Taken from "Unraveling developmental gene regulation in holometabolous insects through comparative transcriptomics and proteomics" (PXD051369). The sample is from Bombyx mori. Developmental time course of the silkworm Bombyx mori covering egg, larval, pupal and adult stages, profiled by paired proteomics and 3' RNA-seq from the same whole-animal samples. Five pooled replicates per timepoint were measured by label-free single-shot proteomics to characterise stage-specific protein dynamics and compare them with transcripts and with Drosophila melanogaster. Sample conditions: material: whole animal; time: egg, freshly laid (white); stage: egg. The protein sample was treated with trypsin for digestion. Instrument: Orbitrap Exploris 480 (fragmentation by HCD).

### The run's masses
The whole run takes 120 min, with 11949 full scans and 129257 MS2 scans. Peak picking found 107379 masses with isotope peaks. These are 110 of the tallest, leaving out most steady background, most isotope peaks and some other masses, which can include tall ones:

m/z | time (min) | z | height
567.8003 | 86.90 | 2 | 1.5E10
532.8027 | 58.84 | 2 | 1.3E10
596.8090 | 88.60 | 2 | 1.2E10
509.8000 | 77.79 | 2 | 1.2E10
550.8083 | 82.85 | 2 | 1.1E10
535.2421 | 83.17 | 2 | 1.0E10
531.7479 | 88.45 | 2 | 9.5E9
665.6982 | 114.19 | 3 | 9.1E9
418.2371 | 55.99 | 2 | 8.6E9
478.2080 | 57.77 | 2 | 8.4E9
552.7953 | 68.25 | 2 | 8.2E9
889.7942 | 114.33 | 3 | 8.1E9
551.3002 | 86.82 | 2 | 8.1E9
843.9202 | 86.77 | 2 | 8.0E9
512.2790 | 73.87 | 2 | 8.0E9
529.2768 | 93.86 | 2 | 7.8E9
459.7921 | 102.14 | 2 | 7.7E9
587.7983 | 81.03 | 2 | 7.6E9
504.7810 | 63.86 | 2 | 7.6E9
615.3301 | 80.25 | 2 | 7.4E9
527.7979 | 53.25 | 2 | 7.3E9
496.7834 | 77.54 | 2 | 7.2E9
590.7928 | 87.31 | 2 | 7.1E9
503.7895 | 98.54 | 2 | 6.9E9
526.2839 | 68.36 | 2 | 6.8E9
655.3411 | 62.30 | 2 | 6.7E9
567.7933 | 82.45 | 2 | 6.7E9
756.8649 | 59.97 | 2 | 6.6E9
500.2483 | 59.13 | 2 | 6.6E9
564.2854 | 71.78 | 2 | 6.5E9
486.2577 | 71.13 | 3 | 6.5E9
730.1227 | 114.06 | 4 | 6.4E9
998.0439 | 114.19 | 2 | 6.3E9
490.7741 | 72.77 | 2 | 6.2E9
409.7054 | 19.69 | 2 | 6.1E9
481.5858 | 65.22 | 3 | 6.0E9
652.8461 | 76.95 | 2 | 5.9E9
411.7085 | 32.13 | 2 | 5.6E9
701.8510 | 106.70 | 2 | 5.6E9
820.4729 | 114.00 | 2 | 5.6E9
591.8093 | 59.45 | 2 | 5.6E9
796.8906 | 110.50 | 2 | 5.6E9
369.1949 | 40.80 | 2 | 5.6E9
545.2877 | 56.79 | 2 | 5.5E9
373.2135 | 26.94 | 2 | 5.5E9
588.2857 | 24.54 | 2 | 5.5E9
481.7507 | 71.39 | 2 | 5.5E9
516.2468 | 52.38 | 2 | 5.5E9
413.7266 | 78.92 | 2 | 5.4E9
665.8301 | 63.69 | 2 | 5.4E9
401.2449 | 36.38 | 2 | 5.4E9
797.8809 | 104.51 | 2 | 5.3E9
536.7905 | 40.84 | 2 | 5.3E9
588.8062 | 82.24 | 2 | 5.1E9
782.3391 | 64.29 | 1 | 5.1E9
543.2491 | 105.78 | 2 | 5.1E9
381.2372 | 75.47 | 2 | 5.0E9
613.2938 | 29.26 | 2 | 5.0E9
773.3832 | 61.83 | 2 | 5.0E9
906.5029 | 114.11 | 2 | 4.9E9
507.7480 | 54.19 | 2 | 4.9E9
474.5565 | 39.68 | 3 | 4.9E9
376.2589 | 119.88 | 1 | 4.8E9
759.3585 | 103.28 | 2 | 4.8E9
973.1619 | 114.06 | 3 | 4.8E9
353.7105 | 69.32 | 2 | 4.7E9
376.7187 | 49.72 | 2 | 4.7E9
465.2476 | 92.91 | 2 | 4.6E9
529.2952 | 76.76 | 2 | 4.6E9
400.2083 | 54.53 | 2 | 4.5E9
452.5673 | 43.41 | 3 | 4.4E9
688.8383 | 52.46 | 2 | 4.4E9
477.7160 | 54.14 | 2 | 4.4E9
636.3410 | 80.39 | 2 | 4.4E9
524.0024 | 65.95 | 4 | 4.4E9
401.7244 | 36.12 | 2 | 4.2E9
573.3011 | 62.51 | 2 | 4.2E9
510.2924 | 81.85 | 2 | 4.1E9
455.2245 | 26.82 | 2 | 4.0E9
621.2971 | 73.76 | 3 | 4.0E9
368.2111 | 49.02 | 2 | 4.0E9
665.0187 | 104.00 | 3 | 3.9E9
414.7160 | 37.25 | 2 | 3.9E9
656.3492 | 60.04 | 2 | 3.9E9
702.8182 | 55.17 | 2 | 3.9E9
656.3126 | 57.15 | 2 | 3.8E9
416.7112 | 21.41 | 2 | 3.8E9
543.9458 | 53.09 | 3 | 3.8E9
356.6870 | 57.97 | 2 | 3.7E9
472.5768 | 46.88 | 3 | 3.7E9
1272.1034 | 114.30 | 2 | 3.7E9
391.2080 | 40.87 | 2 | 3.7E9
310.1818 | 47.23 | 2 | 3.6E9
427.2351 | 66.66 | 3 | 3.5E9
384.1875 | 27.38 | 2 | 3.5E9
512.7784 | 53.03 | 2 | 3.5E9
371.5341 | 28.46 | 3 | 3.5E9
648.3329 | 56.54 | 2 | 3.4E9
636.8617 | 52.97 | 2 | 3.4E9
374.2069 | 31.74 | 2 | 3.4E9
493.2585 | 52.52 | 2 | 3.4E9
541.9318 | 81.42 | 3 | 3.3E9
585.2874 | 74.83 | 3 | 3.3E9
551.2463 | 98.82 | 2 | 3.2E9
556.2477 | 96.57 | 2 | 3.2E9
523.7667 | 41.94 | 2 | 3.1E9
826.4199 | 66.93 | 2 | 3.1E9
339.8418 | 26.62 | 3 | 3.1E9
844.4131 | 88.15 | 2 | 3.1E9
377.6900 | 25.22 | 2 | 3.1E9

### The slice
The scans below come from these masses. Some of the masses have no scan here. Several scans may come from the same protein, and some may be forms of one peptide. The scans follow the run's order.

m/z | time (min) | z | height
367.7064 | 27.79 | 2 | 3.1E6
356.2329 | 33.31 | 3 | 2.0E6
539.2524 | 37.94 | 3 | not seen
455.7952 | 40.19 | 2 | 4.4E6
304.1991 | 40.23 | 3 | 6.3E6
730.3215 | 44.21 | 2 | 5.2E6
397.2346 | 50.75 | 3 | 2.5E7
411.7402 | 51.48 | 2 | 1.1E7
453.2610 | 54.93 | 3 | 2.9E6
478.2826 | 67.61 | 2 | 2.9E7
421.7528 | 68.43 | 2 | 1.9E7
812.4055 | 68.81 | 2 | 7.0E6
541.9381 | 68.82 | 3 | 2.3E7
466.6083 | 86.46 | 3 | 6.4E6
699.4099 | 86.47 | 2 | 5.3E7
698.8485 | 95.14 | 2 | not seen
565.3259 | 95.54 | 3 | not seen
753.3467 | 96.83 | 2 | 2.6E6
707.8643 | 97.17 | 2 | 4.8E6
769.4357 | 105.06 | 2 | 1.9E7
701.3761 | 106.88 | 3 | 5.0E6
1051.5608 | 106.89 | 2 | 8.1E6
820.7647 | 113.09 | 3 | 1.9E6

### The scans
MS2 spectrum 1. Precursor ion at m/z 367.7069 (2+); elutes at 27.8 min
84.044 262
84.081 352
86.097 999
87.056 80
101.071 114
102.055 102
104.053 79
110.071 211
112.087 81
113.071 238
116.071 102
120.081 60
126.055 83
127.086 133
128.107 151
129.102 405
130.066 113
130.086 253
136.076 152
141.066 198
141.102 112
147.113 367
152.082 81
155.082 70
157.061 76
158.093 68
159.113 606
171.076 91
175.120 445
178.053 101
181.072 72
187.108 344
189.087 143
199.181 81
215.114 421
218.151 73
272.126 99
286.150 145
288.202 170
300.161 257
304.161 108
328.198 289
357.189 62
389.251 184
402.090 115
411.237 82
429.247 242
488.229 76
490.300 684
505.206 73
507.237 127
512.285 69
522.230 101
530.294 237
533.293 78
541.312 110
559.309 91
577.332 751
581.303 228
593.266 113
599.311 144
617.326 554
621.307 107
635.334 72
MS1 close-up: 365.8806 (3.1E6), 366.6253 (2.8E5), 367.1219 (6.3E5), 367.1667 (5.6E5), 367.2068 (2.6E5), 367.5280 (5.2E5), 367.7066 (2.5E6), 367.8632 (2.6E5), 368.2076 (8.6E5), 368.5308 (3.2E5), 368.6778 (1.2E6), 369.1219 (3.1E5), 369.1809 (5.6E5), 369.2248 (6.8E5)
Peptide candidates: none found

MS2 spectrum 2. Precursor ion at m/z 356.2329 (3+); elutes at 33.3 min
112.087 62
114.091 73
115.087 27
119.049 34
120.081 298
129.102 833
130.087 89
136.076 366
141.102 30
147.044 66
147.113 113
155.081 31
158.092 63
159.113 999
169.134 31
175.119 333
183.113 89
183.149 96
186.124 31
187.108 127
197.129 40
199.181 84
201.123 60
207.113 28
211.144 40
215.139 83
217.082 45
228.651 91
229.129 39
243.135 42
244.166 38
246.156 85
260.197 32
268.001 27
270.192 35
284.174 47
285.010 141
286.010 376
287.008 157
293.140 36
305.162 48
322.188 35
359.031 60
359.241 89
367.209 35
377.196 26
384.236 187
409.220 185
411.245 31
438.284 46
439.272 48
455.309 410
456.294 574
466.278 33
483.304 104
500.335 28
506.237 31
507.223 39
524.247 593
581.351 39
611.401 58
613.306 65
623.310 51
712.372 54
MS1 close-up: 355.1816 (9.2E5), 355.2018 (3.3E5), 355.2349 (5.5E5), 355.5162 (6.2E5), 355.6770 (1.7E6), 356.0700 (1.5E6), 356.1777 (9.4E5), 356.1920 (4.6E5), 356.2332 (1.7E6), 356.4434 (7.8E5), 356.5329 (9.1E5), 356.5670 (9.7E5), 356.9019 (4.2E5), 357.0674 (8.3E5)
Peptide candidates:
1. RLNVKPIAR - 0.99
Identified fragments:
175.119,y1
246.156,y2
359.241,y3
456.294,y4
228.651,y4^2
270.192,b2
384.236,b3
483.304,b4
611.401,b5
158.092,y1-NH3
229.129,y2-NH3
438.284,y4-H2O
439.272,y4-NH3
367.209,b3-NH3
466.278,b4-NH3
455.309,a4
112.087,imm(R-NH3)

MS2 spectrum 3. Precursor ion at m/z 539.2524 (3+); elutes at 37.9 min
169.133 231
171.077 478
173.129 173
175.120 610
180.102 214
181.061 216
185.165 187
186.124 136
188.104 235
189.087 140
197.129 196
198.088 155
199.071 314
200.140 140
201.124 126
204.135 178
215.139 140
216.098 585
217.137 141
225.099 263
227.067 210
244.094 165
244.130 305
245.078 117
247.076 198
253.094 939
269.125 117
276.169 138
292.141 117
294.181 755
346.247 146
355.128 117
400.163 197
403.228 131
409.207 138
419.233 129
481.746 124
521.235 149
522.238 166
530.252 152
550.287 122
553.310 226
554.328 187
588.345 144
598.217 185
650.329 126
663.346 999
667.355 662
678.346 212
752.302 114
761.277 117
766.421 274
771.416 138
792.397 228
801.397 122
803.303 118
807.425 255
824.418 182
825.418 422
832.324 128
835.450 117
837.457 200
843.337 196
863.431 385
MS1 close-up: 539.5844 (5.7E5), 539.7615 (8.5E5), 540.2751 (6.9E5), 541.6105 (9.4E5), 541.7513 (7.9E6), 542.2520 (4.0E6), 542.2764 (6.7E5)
Peptide candidates:
1. QDQDEYAVNSYKR - 0.99
Identified fragments:
175.120,y1
553.310,y4
667.355,y5
766.421,y6
837.457,y7
419.233,y7^2
244.094,b2
650.329,y5-NH3
227.067,b2-NH3
355.128,b3-NH3
598.217,b5-H2O
761.277,b6-H2O
216.098,a2

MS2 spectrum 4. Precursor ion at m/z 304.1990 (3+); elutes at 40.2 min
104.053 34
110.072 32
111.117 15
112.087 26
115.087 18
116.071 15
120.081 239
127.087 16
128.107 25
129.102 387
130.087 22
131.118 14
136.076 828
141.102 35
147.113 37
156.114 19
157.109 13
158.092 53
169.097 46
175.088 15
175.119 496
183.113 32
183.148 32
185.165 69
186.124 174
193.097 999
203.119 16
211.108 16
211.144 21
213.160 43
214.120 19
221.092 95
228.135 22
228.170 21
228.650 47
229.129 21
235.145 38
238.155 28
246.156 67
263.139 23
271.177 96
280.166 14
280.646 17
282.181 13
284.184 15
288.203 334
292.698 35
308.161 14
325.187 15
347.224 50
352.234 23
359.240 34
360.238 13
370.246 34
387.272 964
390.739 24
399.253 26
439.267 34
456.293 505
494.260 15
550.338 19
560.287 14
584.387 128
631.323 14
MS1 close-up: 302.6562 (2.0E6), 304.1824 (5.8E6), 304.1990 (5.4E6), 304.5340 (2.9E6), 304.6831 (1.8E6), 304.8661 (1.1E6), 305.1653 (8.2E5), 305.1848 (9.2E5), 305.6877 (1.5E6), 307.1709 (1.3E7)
Against scan 2, this peptide measures about 156.10 Da lighter. Shared peaks include that scan's y1, y2, y3, y4 and y4^2. Moved by the same mass: that scan's b3 to 228.135 (b2 here).
Peptide candidates:
1. LNVKPIAR - 0.99
Identified fragments:
175.119,y1
246.156,y2
359.240,y3
456.293,y4
228.650,y4^2
584.387,y5
292.698,y5^2
399.253,y7^2
228.135,b2
157.109,y1-H2O
158.092,y1-NH3
229.129,y2-NH3
439.267,y4-NH3
284.184,y5-NH3^2
390.739,y7-NH3^2
211.108,b2-NH3
282.181,int PIA
112.087,imm(R-NH3)

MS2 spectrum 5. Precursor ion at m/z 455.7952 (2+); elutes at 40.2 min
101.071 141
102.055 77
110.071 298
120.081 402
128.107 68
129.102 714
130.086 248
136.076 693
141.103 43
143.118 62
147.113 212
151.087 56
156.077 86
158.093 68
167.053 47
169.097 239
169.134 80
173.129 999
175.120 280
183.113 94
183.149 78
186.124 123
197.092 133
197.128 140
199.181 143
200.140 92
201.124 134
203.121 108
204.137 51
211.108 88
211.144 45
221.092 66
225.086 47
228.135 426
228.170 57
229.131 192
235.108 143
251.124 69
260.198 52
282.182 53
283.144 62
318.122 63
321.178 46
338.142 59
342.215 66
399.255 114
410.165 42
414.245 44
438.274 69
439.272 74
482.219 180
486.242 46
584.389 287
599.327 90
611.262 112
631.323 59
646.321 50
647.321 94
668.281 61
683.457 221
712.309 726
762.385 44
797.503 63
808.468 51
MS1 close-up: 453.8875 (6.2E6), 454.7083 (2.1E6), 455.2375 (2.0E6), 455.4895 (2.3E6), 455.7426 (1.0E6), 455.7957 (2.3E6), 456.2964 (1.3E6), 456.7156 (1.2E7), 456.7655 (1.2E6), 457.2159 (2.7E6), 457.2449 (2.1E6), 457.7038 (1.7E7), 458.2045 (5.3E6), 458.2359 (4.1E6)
The same neutral mass as scan 4, at another charge and at about the same time. Shared peaks include scan 4's b2, y1, y5 and y7^2.
Peptide candidates:
1. LNVKPIAR - 0.95
Identified fragments:
175.120,y1
584.389,y5
683.457,y6
797.503,y7
399.255,y7^2
228.135,b2
158.093,y1-NH3
229.131,y2-NH3
342.215,y3-NH3
439.272,y4-NH3
211.108,b2-NH3
438.274,b4-NH3
200.140,a2
282.182,int PIA

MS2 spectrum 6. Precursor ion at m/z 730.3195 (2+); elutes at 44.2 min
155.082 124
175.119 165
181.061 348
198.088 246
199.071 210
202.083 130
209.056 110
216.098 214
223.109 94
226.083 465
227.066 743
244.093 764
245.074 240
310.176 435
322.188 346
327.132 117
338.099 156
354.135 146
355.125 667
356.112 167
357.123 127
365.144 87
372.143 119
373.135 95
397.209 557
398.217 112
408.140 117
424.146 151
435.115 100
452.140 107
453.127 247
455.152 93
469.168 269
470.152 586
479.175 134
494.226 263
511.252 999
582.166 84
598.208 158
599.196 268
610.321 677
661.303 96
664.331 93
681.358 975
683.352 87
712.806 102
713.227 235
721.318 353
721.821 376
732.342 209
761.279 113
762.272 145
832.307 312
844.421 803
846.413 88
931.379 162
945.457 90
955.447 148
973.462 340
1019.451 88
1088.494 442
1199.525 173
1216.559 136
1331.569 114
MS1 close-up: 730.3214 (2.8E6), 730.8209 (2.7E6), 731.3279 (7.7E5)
Compared with scan 3, this peptide measures about 156.11 Da lighter. The peaks in common include that scan's b2. Shifted by that mass: that scan's y4 to 397.209 (y3 here), y5 to 511.252 (y4 here), y6 to 610.321 (y5 here), y7 to 681.358 (y6 here).
Peptide candidates:
1. QDQDEYAVNSYK - 0.99
Identified fragments:
310.176,y2
397.209,y3
511.252,y4
610.321,y5
681.358,y6
844.421,y7
973.462,y8
1088.494,y9
1216.559,y10
1331.569,y11
244.093,b2
494.226,y4-NH3
664.331,y6-NH3
955.447,y8-H2O
1199.525,y10-NH3
226.083,b2-H2O
227.066,b2-NH3
355.125,b3-NH3
469.168,b4-H2O
470.152,b4-NH3
598.208,b5-H2O
599.196,b5-NH3
761.279,b6-H2O
832.307,b7-H2O
931.379,b8-H2O
216.098,a2
721.318,p-H2O^2
202.083,int NS
365.144,int NSY
373.135,int QDE
408.140,int DEY
479.175,int DEYA
721.821,p-H2O^2+i

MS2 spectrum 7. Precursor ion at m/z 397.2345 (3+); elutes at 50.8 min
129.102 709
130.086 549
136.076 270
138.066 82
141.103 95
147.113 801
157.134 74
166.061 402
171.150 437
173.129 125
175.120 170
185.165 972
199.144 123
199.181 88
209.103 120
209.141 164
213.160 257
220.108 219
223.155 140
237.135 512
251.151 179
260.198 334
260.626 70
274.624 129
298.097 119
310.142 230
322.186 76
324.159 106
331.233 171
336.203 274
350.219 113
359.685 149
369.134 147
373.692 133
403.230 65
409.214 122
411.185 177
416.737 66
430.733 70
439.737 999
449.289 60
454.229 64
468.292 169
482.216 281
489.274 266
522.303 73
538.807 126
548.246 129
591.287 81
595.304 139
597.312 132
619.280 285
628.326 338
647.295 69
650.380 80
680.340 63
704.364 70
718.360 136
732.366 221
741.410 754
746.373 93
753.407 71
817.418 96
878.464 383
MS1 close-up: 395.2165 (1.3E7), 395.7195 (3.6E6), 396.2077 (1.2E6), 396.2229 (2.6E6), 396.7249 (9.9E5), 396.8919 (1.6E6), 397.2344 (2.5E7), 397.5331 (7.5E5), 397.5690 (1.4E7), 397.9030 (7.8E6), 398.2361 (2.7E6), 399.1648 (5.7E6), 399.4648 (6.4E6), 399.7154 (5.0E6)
Peptide candidates:
1. IVVHLC[Carbamidomethyl]HALK - 0.99
Identified fragments:
147.113,y1
260.198,y2
331.233,y3
468.292,y4
628.326,y5
741.410,y6
878.464,y7
439.737,y7^2
489.274,y8^2
538.807,y9^2
213.160,b2
449.289,b4
522.303,b9^2
129.102,y1-H2O
130.086,y1-NH3
185.165,a2
171.150,int VV-CO
199.144,int VV
209.103,int HA
209.141,int VH-CO
223.155,int HL-CO
237.135,int VH
251.151,int HL
298.097,int C[Carbamidomethyl]H
322.186,int HAL
336.203,int VVH
350.219,int VHL
369.134,int C[Carbamidomethyl]HA
411.185,int HLC[Carbamidomethyl]
482.216,int LC[Carbamidomethyl]HA

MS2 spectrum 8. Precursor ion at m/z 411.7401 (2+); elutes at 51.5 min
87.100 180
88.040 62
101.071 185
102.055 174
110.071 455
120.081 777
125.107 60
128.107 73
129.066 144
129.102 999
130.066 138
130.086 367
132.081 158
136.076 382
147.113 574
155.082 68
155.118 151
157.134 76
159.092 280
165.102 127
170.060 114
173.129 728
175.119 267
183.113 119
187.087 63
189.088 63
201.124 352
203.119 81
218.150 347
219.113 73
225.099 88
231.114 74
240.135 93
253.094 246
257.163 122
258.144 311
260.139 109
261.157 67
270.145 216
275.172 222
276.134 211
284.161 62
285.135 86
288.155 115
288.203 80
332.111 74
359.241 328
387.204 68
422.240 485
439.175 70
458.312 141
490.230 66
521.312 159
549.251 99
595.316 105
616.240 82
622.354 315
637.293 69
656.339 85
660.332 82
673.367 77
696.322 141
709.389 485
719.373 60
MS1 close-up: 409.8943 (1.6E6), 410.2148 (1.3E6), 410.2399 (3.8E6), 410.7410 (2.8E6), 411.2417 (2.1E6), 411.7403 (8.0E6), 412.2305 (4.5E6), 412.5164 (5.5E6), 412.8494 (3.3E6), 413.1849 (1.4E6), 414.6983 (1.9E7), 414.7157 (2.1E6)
Peptide candidates:
1. LSTVFQK - 0.95
Identified fragments:
147.113,y1
275.172,y2
422.240,y3
521.312,y4
261.157,y4^2
622.354,y5
709.389,y6
201.124,b2
129.102,y1-H2O
130.086,y1-NH3
257.163,y2-H2O
258.144,y2-NH3
183.113,b2-H2O
284.161,b3-H2O
173.129,a2
270.145,int STV-H2O
288.155,int STV
101.071,imm(Q)
120.081,imm(F)

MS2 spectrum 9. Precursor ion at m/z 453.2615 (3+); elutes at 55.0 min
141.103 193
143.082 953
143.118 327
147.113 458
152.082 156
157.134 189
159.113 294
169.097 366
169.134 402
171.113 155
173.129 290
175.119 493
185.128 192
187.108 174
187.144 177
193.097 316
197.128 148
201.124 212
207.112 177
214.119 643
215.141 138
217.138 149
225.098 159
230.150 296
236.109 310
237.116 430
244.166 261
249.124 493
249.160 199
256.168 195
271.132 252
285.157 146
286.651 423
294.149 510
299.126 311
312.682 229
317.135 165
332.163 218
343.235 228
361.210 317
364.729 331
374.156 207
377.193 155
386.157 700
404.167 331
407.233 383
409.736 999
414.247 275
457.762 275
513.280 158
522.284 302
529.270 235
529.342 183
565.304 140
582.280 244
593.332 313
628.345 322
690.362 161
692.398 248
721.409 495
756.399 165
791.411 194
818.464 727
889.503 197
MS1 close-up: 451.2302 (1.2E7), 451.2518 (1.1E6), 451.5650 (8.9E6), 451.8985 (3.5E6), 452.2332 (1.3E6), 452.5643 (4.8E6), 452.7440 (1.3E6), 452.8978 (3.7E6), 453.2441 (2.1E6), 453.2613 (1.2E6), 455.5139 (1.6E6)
Peptide candidates:
1. AAAAALAPPHAQLR - 0.99
Identified fragments:
175.119,y1
312.682,y5^2
721.409,y6
361.210,y6^2
818.464,y7
409.736,y7^2
889.503,y8
143.082,b2
214.119,b3
285.157,b4
256.168,int AAL

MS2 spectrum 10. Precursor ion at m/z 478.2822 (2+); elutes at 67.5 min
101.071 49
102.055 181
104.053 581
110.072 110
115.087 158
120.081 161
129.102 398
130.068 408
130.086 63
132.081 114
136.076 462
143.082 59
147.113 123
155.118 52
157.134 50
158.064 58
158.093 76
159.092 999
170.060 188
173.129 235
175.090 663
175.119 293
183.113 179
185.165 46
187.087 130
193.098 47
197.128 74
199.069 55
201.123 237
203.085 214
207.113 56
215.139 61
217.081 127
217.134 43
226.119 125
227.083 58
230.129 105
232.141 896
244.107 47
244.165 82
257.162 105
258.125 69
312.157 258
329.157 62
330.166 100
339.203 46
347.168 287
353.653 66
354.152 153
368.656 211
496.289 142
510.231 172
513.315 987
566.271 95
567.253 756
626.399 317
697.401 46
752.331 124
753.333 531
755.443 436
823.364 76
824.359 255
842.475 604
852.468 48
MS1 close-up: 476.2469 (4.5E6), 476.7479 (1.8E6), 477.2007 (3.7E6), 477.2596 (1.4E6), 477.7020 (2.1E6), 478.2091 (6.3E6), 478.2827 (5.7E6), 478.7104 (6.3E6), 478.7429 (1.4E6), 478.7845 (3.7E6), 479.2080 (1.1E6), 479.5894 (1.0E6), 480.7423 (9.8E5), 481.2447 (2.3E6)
Peptide candidates:
1. LSELPQIR - 0.99
Identified fragments:
175.119,y1
513.315,y4
257.162,y4^2
626.399,y5
755.443,y6
842.475,y7
201.123,b2
330.166,b3
158.093,y1-NH3
496.289,y4-NH3
183.113,b2-H2O
312.157,b3-H2O
173.129,a2
339.203,int LPQ
101.071,imm(Q)
102.055,imm(E)

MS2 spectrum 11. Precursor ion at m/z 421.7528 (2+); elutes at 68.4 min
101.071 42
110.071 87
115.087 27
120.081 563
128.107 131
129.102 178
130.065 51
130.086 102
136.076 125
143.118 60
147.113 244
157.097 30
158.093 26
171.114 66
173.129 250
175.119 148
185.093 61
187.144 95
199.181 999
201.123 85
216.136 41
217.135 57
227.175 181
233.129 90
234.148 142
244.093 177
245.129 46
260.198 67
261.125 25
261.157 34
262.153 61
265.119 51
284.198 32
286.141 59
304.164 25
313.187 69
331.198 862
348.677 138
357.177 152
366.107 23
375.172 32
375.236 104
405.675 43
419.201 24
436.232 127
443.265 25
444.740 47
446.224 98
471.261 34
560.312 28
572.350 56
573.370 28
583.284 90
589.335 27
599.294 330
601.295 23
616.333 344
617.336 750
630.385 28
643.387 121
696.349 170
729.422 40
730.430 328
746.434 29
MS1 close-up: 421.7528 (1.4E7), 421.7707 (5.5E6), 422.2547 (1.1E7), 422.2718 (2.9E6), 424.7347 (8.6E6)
Peptide candidates:
1. LLGLDPSK - 0.99
Identified fragments:
147.113,y1
234.148,y2
331.198,y3
446.224,y4
616.333,y6
729.422,y7
227.175,b2
284.198,b3
129.102,y1-H2O
130.086,y1-NH3
216.136,y2-H2O
313.187,y3-H2O
199.181,a2
143.118,int LG-CO
157.097,int PS-CO
171.114,int LG
185.093,int PS
286.141,int GLD

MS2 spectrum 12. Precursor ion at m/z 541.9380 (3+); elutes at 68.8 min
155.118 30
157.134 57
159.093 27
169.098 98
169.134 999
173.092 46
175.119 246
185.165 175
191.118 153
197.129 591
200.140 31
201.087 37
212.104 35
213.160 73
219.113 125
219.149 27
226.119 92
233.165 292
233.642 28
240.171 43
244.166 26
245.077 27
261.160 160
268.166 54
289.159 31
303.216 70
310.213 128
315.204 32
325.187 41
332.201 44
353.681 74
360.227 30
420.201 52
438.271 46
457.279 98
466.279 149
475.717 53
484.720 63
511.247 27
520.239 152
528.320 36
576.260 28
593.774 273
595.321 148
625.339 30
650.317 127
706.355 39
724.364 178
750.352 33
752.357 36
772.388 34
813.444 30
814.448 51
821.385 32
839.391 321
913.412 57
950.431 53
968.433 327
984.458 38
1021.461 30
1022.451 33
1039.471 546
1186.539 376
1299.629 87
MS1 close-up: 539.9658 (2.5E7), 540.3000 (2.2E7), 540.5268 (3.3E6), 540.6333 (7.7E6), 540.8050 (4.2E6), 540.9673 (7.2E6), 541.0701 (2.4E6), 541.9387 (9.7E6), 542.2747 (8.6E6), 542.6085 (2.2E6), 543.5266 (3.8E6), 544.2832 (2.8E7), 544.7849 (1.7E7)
Peptide candidates:
1. GAPVIFAEDEEYKR - 0.99
Identified fragments:
175.119,y1
303.216,y2
466.279,y3
233.642,y3^2
595.321,y4
724.364,y5
839.391,y6
420.201,y6^2
968.433,y7
484.720,y7^2
1039.471,y8
520.239,y8^2
1186.539,y9
593.774,y9^2
1299.629,y10
650.317,y10^2
226.119,b3
325.187,b4
438.271,b5
289.159,y4-H2O^2
706.355,y5-H2O
353.681,y5-H2O^2
821.385,y6-H2O
950.431,y7-H2O
475.717,y7-H2O^2
1021.461,y8-H2O
1022.451,y8-NH3
169.098,int AP
169.134,int PV-CO
173.092,int AE-CO
185.165,int VI-CO
191.118,int FA-CO
197.129,int PV
201.087,int AE
213.160,int VI
219.113,int FA
233.165,int IF-CO
245.077,int ED
261.160,int IF
268.166,int APV
310.213,int PVI
360.227,int VIF
457.279,int PVIF
528.320,int PVIFA

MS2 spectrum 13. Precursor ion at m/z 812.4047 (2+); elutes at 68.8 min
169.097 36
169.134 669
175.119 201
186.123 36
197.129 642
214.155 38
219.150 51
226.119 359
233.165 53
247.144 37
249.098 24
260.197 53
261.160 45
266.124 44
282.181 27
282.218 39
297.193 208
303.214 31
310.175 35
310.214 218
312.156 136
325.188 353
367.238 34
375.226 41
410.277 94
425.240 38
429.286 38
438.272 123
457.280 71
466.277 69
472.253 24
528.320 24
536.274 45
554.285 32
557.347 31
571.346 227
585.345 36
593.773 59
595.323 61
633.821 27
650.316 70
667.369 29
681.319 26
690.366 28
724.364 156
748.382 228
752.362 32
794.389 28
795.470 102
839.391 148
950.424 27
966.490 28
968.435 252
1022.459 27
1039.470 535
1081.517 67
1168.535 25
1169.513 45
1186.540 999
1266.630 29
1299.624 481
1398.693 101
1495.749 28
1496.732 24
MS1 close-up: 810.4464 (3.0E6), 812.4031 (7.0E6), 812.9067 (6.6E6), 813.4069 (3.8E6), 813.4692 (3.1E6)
Same neutral mass as scan 12, at another charge and at about the same time. Shared peaks include that scan's y5, y6, y7, y8, y9, y9^2, y10 and y10^2.
Peptide candidates:
1. GAPVIFAEDEEYKR - 0.99
Identified fragments:
175.119,y1
303.214,y2
466.277,y3
595.323,y4
724.364,y5
839.391,y6
968.435,y7
1039.470,y8
1186.540,y9
593.773,y9^2
1299.624,y10
650.316,y10^2
1398.693,y11
1495.749,y12
748.382,y12^2
226.119,b3
325.188,b4
438.272,b5
585.345,b6
950.424,y7-H2O
1168.535,y9-H2O
1169.513,y9-NH3
297.193,a4
410.277,a5
557.347,a6
169.097,int AP
169.134,int PV-CO
197.129,int PV
233.165,int IF-CO
261.160,int IF
310.214,int PVI
457.280,int PVIF
528.320,int PVIFA

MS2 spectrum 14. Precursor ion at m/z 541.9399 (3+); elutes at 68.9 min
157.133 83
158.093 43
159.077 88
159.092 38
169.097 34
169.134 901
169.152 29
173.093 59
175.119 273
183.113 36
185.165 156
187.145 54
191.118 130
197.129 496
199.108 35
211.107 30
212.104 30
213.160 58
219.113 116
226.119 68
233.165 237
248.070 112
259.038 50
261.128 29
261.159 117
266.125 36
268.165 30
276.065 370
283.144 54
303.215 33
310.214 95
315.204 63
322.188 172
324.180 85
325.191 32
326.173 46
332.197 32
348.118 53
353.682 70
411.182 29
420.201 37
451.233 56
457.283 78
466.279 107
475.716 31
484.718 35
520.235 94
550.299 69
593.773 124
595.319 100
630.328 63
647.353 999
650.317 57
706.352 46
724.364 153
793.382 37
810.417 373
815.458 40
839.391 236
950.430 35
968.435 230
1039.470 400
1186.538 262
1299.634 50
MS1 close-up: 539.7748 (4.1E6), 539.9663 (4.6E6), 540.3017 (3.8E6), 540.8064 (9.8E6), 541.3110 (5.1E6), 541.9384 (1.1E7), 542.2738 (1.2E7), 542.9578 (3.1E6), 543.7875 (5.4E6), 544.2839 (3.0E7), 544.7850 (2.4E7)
The same neutral mass as scan 13, in a different charge state and at about the same time. The peaks in common include scan 13's y5, y6, y7, y8, y9, y9^2, y10 and y10^2.
Peptide candidates:
1. GAPVIFAEDEEYKR - 0.99
Identified fragments:
175.119,y1
303.215,y2
466.279,y3
595.319,y4
724.364,y5
839.391,y6
420.201,y6^2
968.435,y7
484.718,y7^2
1039.470,y8
520.235,y8^2
1186.538,y9
593.773,y9^2
1299.634,y10
650.317,y10^2
226.119,b3
325.191,b4
158.093,y1-NH3
706.352,y5-H2O
353.682,y5-H2O^2
950.430,y7-H2O
475.716,y7-H2O^2
268.165,int APV
310.214,int PVI
332.197,int IFA
457.283,int PVIF

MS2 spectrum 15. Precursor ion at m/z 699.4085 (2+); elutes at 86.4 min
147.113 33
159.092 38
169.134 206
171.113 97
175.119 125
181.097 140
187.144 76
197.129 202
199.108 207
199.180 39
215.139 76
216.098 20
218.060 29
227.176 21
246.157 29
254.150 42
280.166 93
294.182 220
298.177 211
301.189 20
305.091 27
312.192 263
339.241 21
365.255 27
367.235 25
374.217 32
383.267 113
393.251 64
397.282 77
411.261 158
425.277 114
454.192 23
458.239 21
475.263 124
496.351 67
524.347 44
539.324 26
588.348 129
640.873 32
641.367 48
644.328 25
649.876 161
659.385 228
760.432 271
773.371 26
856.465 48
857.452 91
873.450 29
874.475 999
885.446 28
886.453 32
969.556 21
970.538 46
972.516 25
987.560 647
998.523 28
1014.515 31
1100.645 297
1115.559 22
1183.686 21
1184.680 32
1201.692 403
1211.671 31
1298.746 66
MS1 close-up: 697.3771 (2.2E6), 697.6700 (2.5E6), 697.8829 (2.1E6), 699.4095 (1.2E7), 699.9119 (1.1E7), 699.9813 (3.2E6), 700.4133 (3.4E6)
Peptide candidates:
1. VPTLINTAITQAR - 0.99
Identified fragments:
175.119,y1
246.157,y2
374.217,y3
475.263,y4
588.348,y5
659.385,y6
760.432,y7
874.475,y8
987.560,y9
1100.645,y10
1201.692,y11
1298.746,y12
649.876,y12^2
197.129,b2
298.177,b3
411.261,b4
524.347,b5
458.239,y4-NH3
856.465,y8-H2O
857.452,y8-NH3
969.556,y9-H2O
970.538,y9-NH3
1183.686,y11-H2O
640.873,y12-H2O^2
280.166,b3-H2O
393.251,b4-H2O
169.134,a2
383.267,a4
496.351,a5
171.113,int PT-CO
181.097,int PT-H2O
187.144,int TL-CO
199.108,int PT
199.180,int LI-CO
215.139,int TL
216.098,int NT
227.176,int LI
294.182,int PTL-H2O
312.192,int PTL
425.277,int PTLI

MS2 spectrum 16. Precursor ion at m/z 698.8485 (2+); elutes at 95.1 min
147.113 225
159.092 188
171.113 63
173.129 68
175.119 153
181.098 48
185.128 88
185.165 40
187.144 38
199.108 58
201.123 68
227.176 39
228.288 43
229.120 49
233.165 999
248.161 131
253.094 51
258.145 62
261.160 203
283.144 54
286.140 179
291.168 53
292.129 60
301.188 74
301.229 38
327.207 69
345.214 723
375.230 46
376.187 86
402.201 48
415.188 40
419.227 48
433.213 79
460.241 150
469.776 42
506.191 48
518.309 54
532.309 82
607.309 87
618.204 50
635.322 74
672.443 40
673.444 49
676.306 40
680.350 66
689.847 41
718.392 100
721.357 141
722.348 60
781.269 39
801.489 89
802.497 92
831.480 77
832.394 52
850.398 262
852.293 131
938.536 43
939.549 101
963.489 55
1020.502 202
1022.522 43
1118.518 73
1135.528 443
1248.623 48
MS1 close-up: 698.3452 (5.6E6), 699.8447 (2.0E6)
Peptide candidates:
1. FISTSAHLYDNK as its M+1 isotope - 0.35
Identified fragments:
147.113,y1
376.187,y3
1248.623,y11
261.160,b2
607.309,b6
1118.518,y10-NH3
233.165,a2

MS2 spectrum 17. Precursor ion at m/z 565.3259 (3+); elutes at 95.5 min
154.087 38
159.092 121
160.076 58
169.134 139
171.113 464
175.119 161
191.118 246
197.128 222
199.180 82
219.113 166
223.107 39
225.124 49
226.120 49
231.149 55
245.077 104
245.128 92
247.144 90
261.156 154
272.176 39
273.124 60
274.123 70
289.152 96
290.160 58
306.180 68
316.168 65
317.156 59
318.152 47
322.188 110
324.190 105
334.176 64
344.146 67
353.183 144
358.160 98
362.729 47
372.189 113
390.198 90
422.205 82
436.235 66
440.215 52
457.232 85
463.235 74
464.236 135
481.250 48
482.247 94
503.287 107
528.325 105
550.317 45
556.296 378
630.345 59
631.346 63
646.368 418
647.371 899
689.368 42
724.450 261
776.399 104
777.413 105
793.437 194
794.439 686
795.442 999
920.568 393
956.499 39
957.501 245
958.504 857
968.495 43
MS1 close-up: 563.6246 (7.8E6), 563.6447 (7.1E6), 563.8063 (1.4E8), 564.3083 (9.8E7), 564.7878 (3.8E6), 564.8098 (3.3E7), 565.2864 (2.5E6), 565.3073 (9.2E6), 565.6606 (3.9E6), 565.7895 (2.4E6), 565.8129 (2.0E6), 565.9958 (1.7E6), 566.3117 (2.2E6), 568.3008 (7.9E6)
Peptide candidates:
1. AFVDELVPVPVPQKR - 0.90
Identified fragments:
175.119,y1
528.325,y4
724.450,y6
362.729,y6^2
920.568,y8
219.113,b2
191.118,a2

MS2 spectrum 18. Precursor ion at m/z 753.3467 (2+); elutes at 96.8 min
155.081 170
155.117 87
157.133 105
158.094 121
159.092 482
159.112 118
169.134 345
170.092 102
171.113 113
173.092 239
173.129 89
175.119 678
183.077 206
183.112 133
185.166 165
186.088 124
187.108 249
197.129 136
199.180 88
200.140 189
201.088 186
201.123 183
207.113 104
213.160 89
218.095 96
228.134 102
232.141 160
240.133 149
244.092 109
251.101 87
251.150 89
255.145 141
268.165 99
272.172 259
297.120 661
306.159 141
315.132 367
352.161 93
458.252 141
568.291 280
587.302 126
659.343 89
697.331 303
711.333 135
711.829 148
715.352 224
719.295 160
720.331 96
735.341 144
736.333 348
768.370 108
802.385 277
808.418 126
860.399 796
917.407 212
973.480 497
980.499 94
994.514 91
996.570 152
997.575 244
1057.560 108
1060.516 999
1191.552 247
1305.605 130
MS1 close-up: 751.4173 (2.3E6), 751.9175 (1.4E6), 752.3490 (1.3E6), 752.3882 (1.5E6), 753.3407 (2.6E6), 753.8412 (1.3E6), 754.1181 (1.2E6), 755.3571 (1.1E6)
Peptide candidates:
1. EANMSLYEYVMR - 0.90
Identified fragments:
175.119,y1
306.159,y2
568.291,y4
697.331,y5
860.399,y6
973.480,y7
1060.516,y8
1191.552,y9
1305.605,y10
201.088,b2
315.132,b3
158.094,y1-NH3
183.077,b2-H2O
297.120,b3-H2O
173.092,a2
173.129,int SL-CO
183.112,int SL-H2O
186.088,int AN
201.123,int SL

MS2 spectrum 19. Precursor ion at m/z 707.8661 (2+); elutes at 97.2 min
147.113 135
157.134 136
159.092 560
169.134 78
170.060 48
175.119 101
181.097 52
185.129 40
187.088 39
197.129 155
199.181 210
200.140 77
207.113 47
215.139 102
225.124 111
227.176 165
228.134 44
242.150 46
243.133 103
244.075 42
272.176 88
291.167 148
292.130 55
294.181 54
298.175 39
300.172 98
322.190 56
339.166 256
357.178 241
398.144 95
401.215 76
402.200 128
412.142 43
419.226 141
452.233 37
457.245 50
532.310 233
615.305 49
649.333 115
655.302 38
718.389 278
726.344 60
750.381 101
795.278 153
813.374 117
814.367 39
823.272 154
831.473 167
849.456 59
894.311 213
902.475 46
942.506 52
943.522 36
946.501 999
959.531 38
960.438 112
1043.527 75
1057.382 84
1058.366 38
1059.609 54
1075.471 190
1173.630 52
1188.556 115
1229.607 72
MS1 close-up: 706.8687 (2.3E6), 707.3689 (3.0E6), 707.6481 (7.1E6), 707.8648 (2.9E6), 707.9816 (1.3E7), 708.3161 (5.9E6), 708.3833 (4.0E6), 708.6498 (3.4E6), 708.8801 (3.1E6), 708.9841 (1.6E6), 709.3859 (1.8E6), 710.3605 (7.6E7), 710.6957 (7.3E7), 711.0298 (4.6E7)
Peptide candidates:
1. LLIDFSASYTER - 0.90
Identified fragments:
175.119,y1
655.302,y5
726.344,y6
813.374,y7
960.438,y8
1075.471,y9
1188.556,y10
227.176,b2
199.181,a2

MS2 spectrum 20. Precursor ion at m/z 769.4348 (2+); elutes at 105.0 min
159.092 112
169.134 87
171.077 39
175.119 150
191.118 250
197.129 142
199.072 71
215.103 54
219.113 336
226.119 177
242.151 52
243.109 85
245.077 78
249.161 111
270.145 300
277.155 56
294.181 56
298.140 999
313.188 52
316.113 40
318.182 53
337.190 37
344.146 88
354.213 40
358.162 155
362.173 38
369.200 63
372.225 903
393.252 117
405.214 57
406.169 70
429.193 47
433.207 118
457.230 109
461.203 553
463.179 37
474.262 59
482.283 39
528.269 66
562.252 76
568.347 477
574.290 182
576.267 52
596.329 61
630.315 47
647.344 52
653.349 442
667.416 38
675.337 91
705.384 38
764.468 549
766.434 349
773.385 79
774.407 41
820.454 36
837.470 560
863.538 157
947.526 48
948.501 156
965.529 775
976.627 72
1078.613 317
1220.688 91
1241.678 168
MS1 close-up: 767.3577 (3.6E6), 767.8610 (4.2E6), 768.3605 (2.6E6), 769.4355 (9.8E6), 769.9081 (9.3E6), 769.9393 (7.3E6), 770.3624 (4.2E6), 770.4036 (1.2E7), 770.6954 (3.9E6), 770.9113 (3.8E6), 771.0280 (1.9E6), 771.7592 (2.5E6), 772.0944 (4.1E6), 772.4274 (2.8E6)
Relative to scan 17, the neutral mass is about 156.10 Da lighter. Recurring here: scan 17's b2. Moved by the same mass: that scan's y4 to 372.225 (y3 here), y6 to 568.347 (y5 here), y8 to 764.468 (y7 here).
Peptide candidates:
1. AFVDELVPVPVPQK - 0.99
Identified fragments:
372.225,y3
568.347,y5
667.416,y6
764.468,y7
863.538,y8
976.627,y9
1220.688,y11
219.113,b2
318.182,b3
433.207,b4
562.252,b5
675.337,b6
774.407,b7
354.213,y3-H2O
191.118,a2
405.214,a4
647.344,a6
294.181,int PVP
344.146,int VDE
358.162,int DEL
362.173,int FVD
393.252,int VPVP
457.230,int VDEL

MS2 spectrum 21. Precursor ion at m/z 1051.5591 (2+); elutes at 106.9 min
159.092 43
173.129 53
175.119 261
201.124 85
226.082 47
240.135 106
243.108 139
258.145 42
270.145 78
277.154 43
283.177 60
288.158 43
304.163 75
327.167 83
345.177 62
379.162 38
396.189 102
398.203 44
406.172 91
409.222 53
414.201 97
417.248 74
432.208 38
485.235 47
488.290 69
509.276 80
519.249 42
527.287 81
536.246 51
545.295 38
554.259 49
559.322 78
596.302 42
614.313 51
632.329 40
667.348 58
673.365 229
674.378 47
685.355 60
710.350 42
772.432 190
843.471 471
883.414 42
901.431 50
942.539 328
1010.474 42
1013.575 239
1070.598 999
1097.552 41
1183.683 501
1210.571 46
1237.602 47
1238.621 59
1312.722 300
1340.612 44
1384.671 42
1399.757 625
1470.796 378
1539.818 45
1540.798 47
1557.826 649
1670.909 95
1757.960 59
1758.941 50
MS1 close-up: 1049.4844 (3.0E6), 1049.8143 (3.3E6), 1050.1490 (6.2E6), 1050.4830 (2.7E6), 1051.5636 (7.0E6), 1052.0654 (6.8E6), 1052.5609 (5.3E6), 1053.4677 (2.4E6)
Peptide candidates:
1. GSLSSLSASELGAVAVNAAIER - 0.99
Identified fragments:
175.119,y1
304.163,y2
417.248,y3
559.322,y5
673.365,y6
772.432,y7
843.471,y8
942.539,y9
1013.575,y10
1070.598,y11
1183.683,y12
1312.722,y13
1399.757,y14
1470.796,y15
1557.826,y16
1670.909,y17
258.145,b3
345.177,b4
432.208,b5
545.295,b6
632.329,b7
1539.818,y16-H2O
1540.798,y16-NH3
240.135,b3-H2O
327.167,b4-H2O
414.201,b5-H2O
527.287,b6-H2O
614.313,b7-H2O
685.355,b8-H2O
901.431,b10-H2O
173.129,int SL-CO
201.124,int SL
270.145,int SLS-H2O
288.158,int SLS

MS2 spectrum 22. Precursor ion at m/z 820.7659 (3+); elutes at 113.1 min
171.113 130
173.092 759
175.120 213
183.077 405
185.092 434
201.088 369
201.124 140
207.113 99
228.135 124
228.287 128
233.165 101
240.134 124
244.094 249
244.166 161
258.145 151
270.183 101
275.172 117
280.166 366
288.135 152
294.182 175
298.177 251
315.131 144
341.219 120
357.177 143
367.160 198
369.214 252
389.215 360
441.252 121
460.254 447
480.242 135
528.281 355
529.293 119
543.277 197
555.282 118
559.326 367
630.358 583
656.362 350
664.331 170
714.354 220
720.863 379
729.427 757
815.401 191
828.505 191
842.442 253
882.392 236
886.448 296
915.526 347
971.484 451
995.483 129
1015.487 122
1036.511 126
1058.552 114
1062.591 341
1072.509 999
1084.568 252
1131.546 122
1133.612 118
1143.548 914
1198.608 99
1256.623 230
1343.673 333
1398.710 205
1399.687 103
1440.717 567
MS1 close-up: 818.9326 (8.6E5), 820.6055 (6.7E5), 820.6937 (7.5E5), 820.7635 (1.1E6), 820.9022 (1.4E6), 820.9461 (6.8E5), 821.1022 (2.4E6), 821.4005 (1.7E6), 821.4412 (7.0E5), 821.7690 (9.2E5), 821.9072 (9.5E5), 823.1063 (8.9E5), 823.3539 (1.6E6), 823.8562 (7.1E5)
Peptide candidates:
1. KEDVALWEINEAFSVVAVANQK - 0.99
Identified fragments:
275.172,y2
389.215,y3
460.254,y4
559.326,y5
280.166,y5^2
630.358,y6
729.427,y7
915.526,y9
1062.591,y10
258.145,b2
543.277,b5
656.362,b6
842.442,b7
971.484,b8
1084.568,b9
1198.608,b10
664.331,b11^2
240.134,b2-H2O
270.183,int VVA
315.131,int NEA
341.219,int VAVA
357.177,int EIN

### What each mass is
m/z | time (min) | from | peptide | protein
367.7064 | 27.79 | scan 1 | no label | -
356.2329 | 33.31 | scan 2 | RLNVKPIAR | acetyl-CoA C-acetyltransferase (A5A797)
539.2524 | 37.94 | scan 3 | QDQDEYAVNSYKR | acetyl-CoA C-acetyltransferase (A5A797)
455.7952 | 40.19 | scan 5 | LNVKPIAR | acetyl-CoA C-acetyltransferase (A5A797)
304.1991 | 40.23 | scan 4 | LNVKPIAR | acetyl-CoA C-acetyltransferase (A5A797)
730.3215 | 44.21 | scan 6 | QDQDEYAVNSYK | acetyl-CoA C-acetyltransferase (A5A797)
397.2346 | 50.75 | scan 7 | IVVHLC[Carbamidomethyl]HALK | acetyl-CoA C-acetyltransferase (A5A797)
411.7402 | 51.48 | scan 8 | LSTVFQK | acetyl-CoA C-acetyltransferase (A5A797)
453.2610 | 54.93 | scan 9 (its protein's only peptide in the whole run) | AAAAALAPPHAQLR | PX domain-containing protein (A0A8R2R6D4) (rests on one peptide)
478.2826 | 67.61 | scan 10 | LSELPQIR | ATP synthase subunit g (Q1HQ25)
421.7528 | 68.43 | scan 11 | LLGLDPSK | acetyl-CoA C-acetyltransferase (A5A797)
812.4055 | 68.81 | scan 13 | GAPVIFAEDEEYKR | acetyl-CoA C-acetyltransferase (A5A797)
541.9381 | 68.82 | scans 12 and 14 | GAPVIFAEDEEYKR | acetyl-CoA C-acetyltransferase (A5A797)
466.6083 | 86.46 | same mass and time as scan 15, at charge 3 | VPTLINTAITQAR | ATP synthase subunit g (Q1HQ25)
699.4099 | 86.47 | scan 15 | VPTLINTAITQAR | ATP synthase subunit g (Q1HQ25)
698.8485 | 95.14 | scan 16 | FISTSAHLYDNK as its M+1 isotope (only a guess) | Proton-coupled zinc antiporter SLC30A9, mitochondrial (A0A8R2AMZ3), if the peptide is right
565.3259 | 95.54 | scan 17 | AFVDELVPVPVPQKR | acetyl-CoA C-acetyltransferase (A5A797)
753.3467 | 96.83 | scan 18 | EANMSLYEYVMR | Proton-coupled zinc antiporter SLC30A9, mitochondrial (A0A8R2AMZ3)
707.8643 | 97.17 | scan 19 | LLIDFSASYTER | Proton-coupled zinc antiporter SLC30A9, mitochondrial (A0A8R2AMZ3)
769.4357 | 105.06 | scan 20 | AFVDELVPVPVPQK | acetyl-CoA C-acetyltransferase (A5A797)
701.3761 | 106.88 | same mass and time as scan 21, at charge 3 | GSLSSLSASELGAVAVNAAIER | acetyl-CoA C-acetyltransferase (A5A797)
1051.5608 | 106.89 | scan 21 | GSLSSLSASELGAVAVNAAIER | acetyl-CoA C-acetyltransferase (A5A797)
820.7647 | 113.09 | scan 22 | KEDVALWEINEAFSVVAVANQK | acetyl-CoA C-acetyltransferase (A5A797)

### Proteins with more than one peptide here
- Scans 2, 3, 4, 5, 6, 7, 8, 11, 12, 13, 14, 17, 20, 21 and 22: 12 peptides of acetyl-CoA C-acetyltransferase (AACT_Bm, A5A797). These scans cover residues 6-27, 158-170, 179-207, 216-222, 252-260, 293-322 and 343-352 of its 376 residues.
- Scans 10 and 15: 2 peptides of ATP synthase subunit g (732934, Q1HQ25). These scans cover residues 8-20 and 39-46 of its 99 residues.
- Scans 18 and 19: 2 peptides of Proton-coupled zinc antiporter SLC30A9, mitochondrial (A0A8R2AMZ3). These scans cover residues 124-135 and 381-392 of its 576 residues. Scan 16 may belong here too.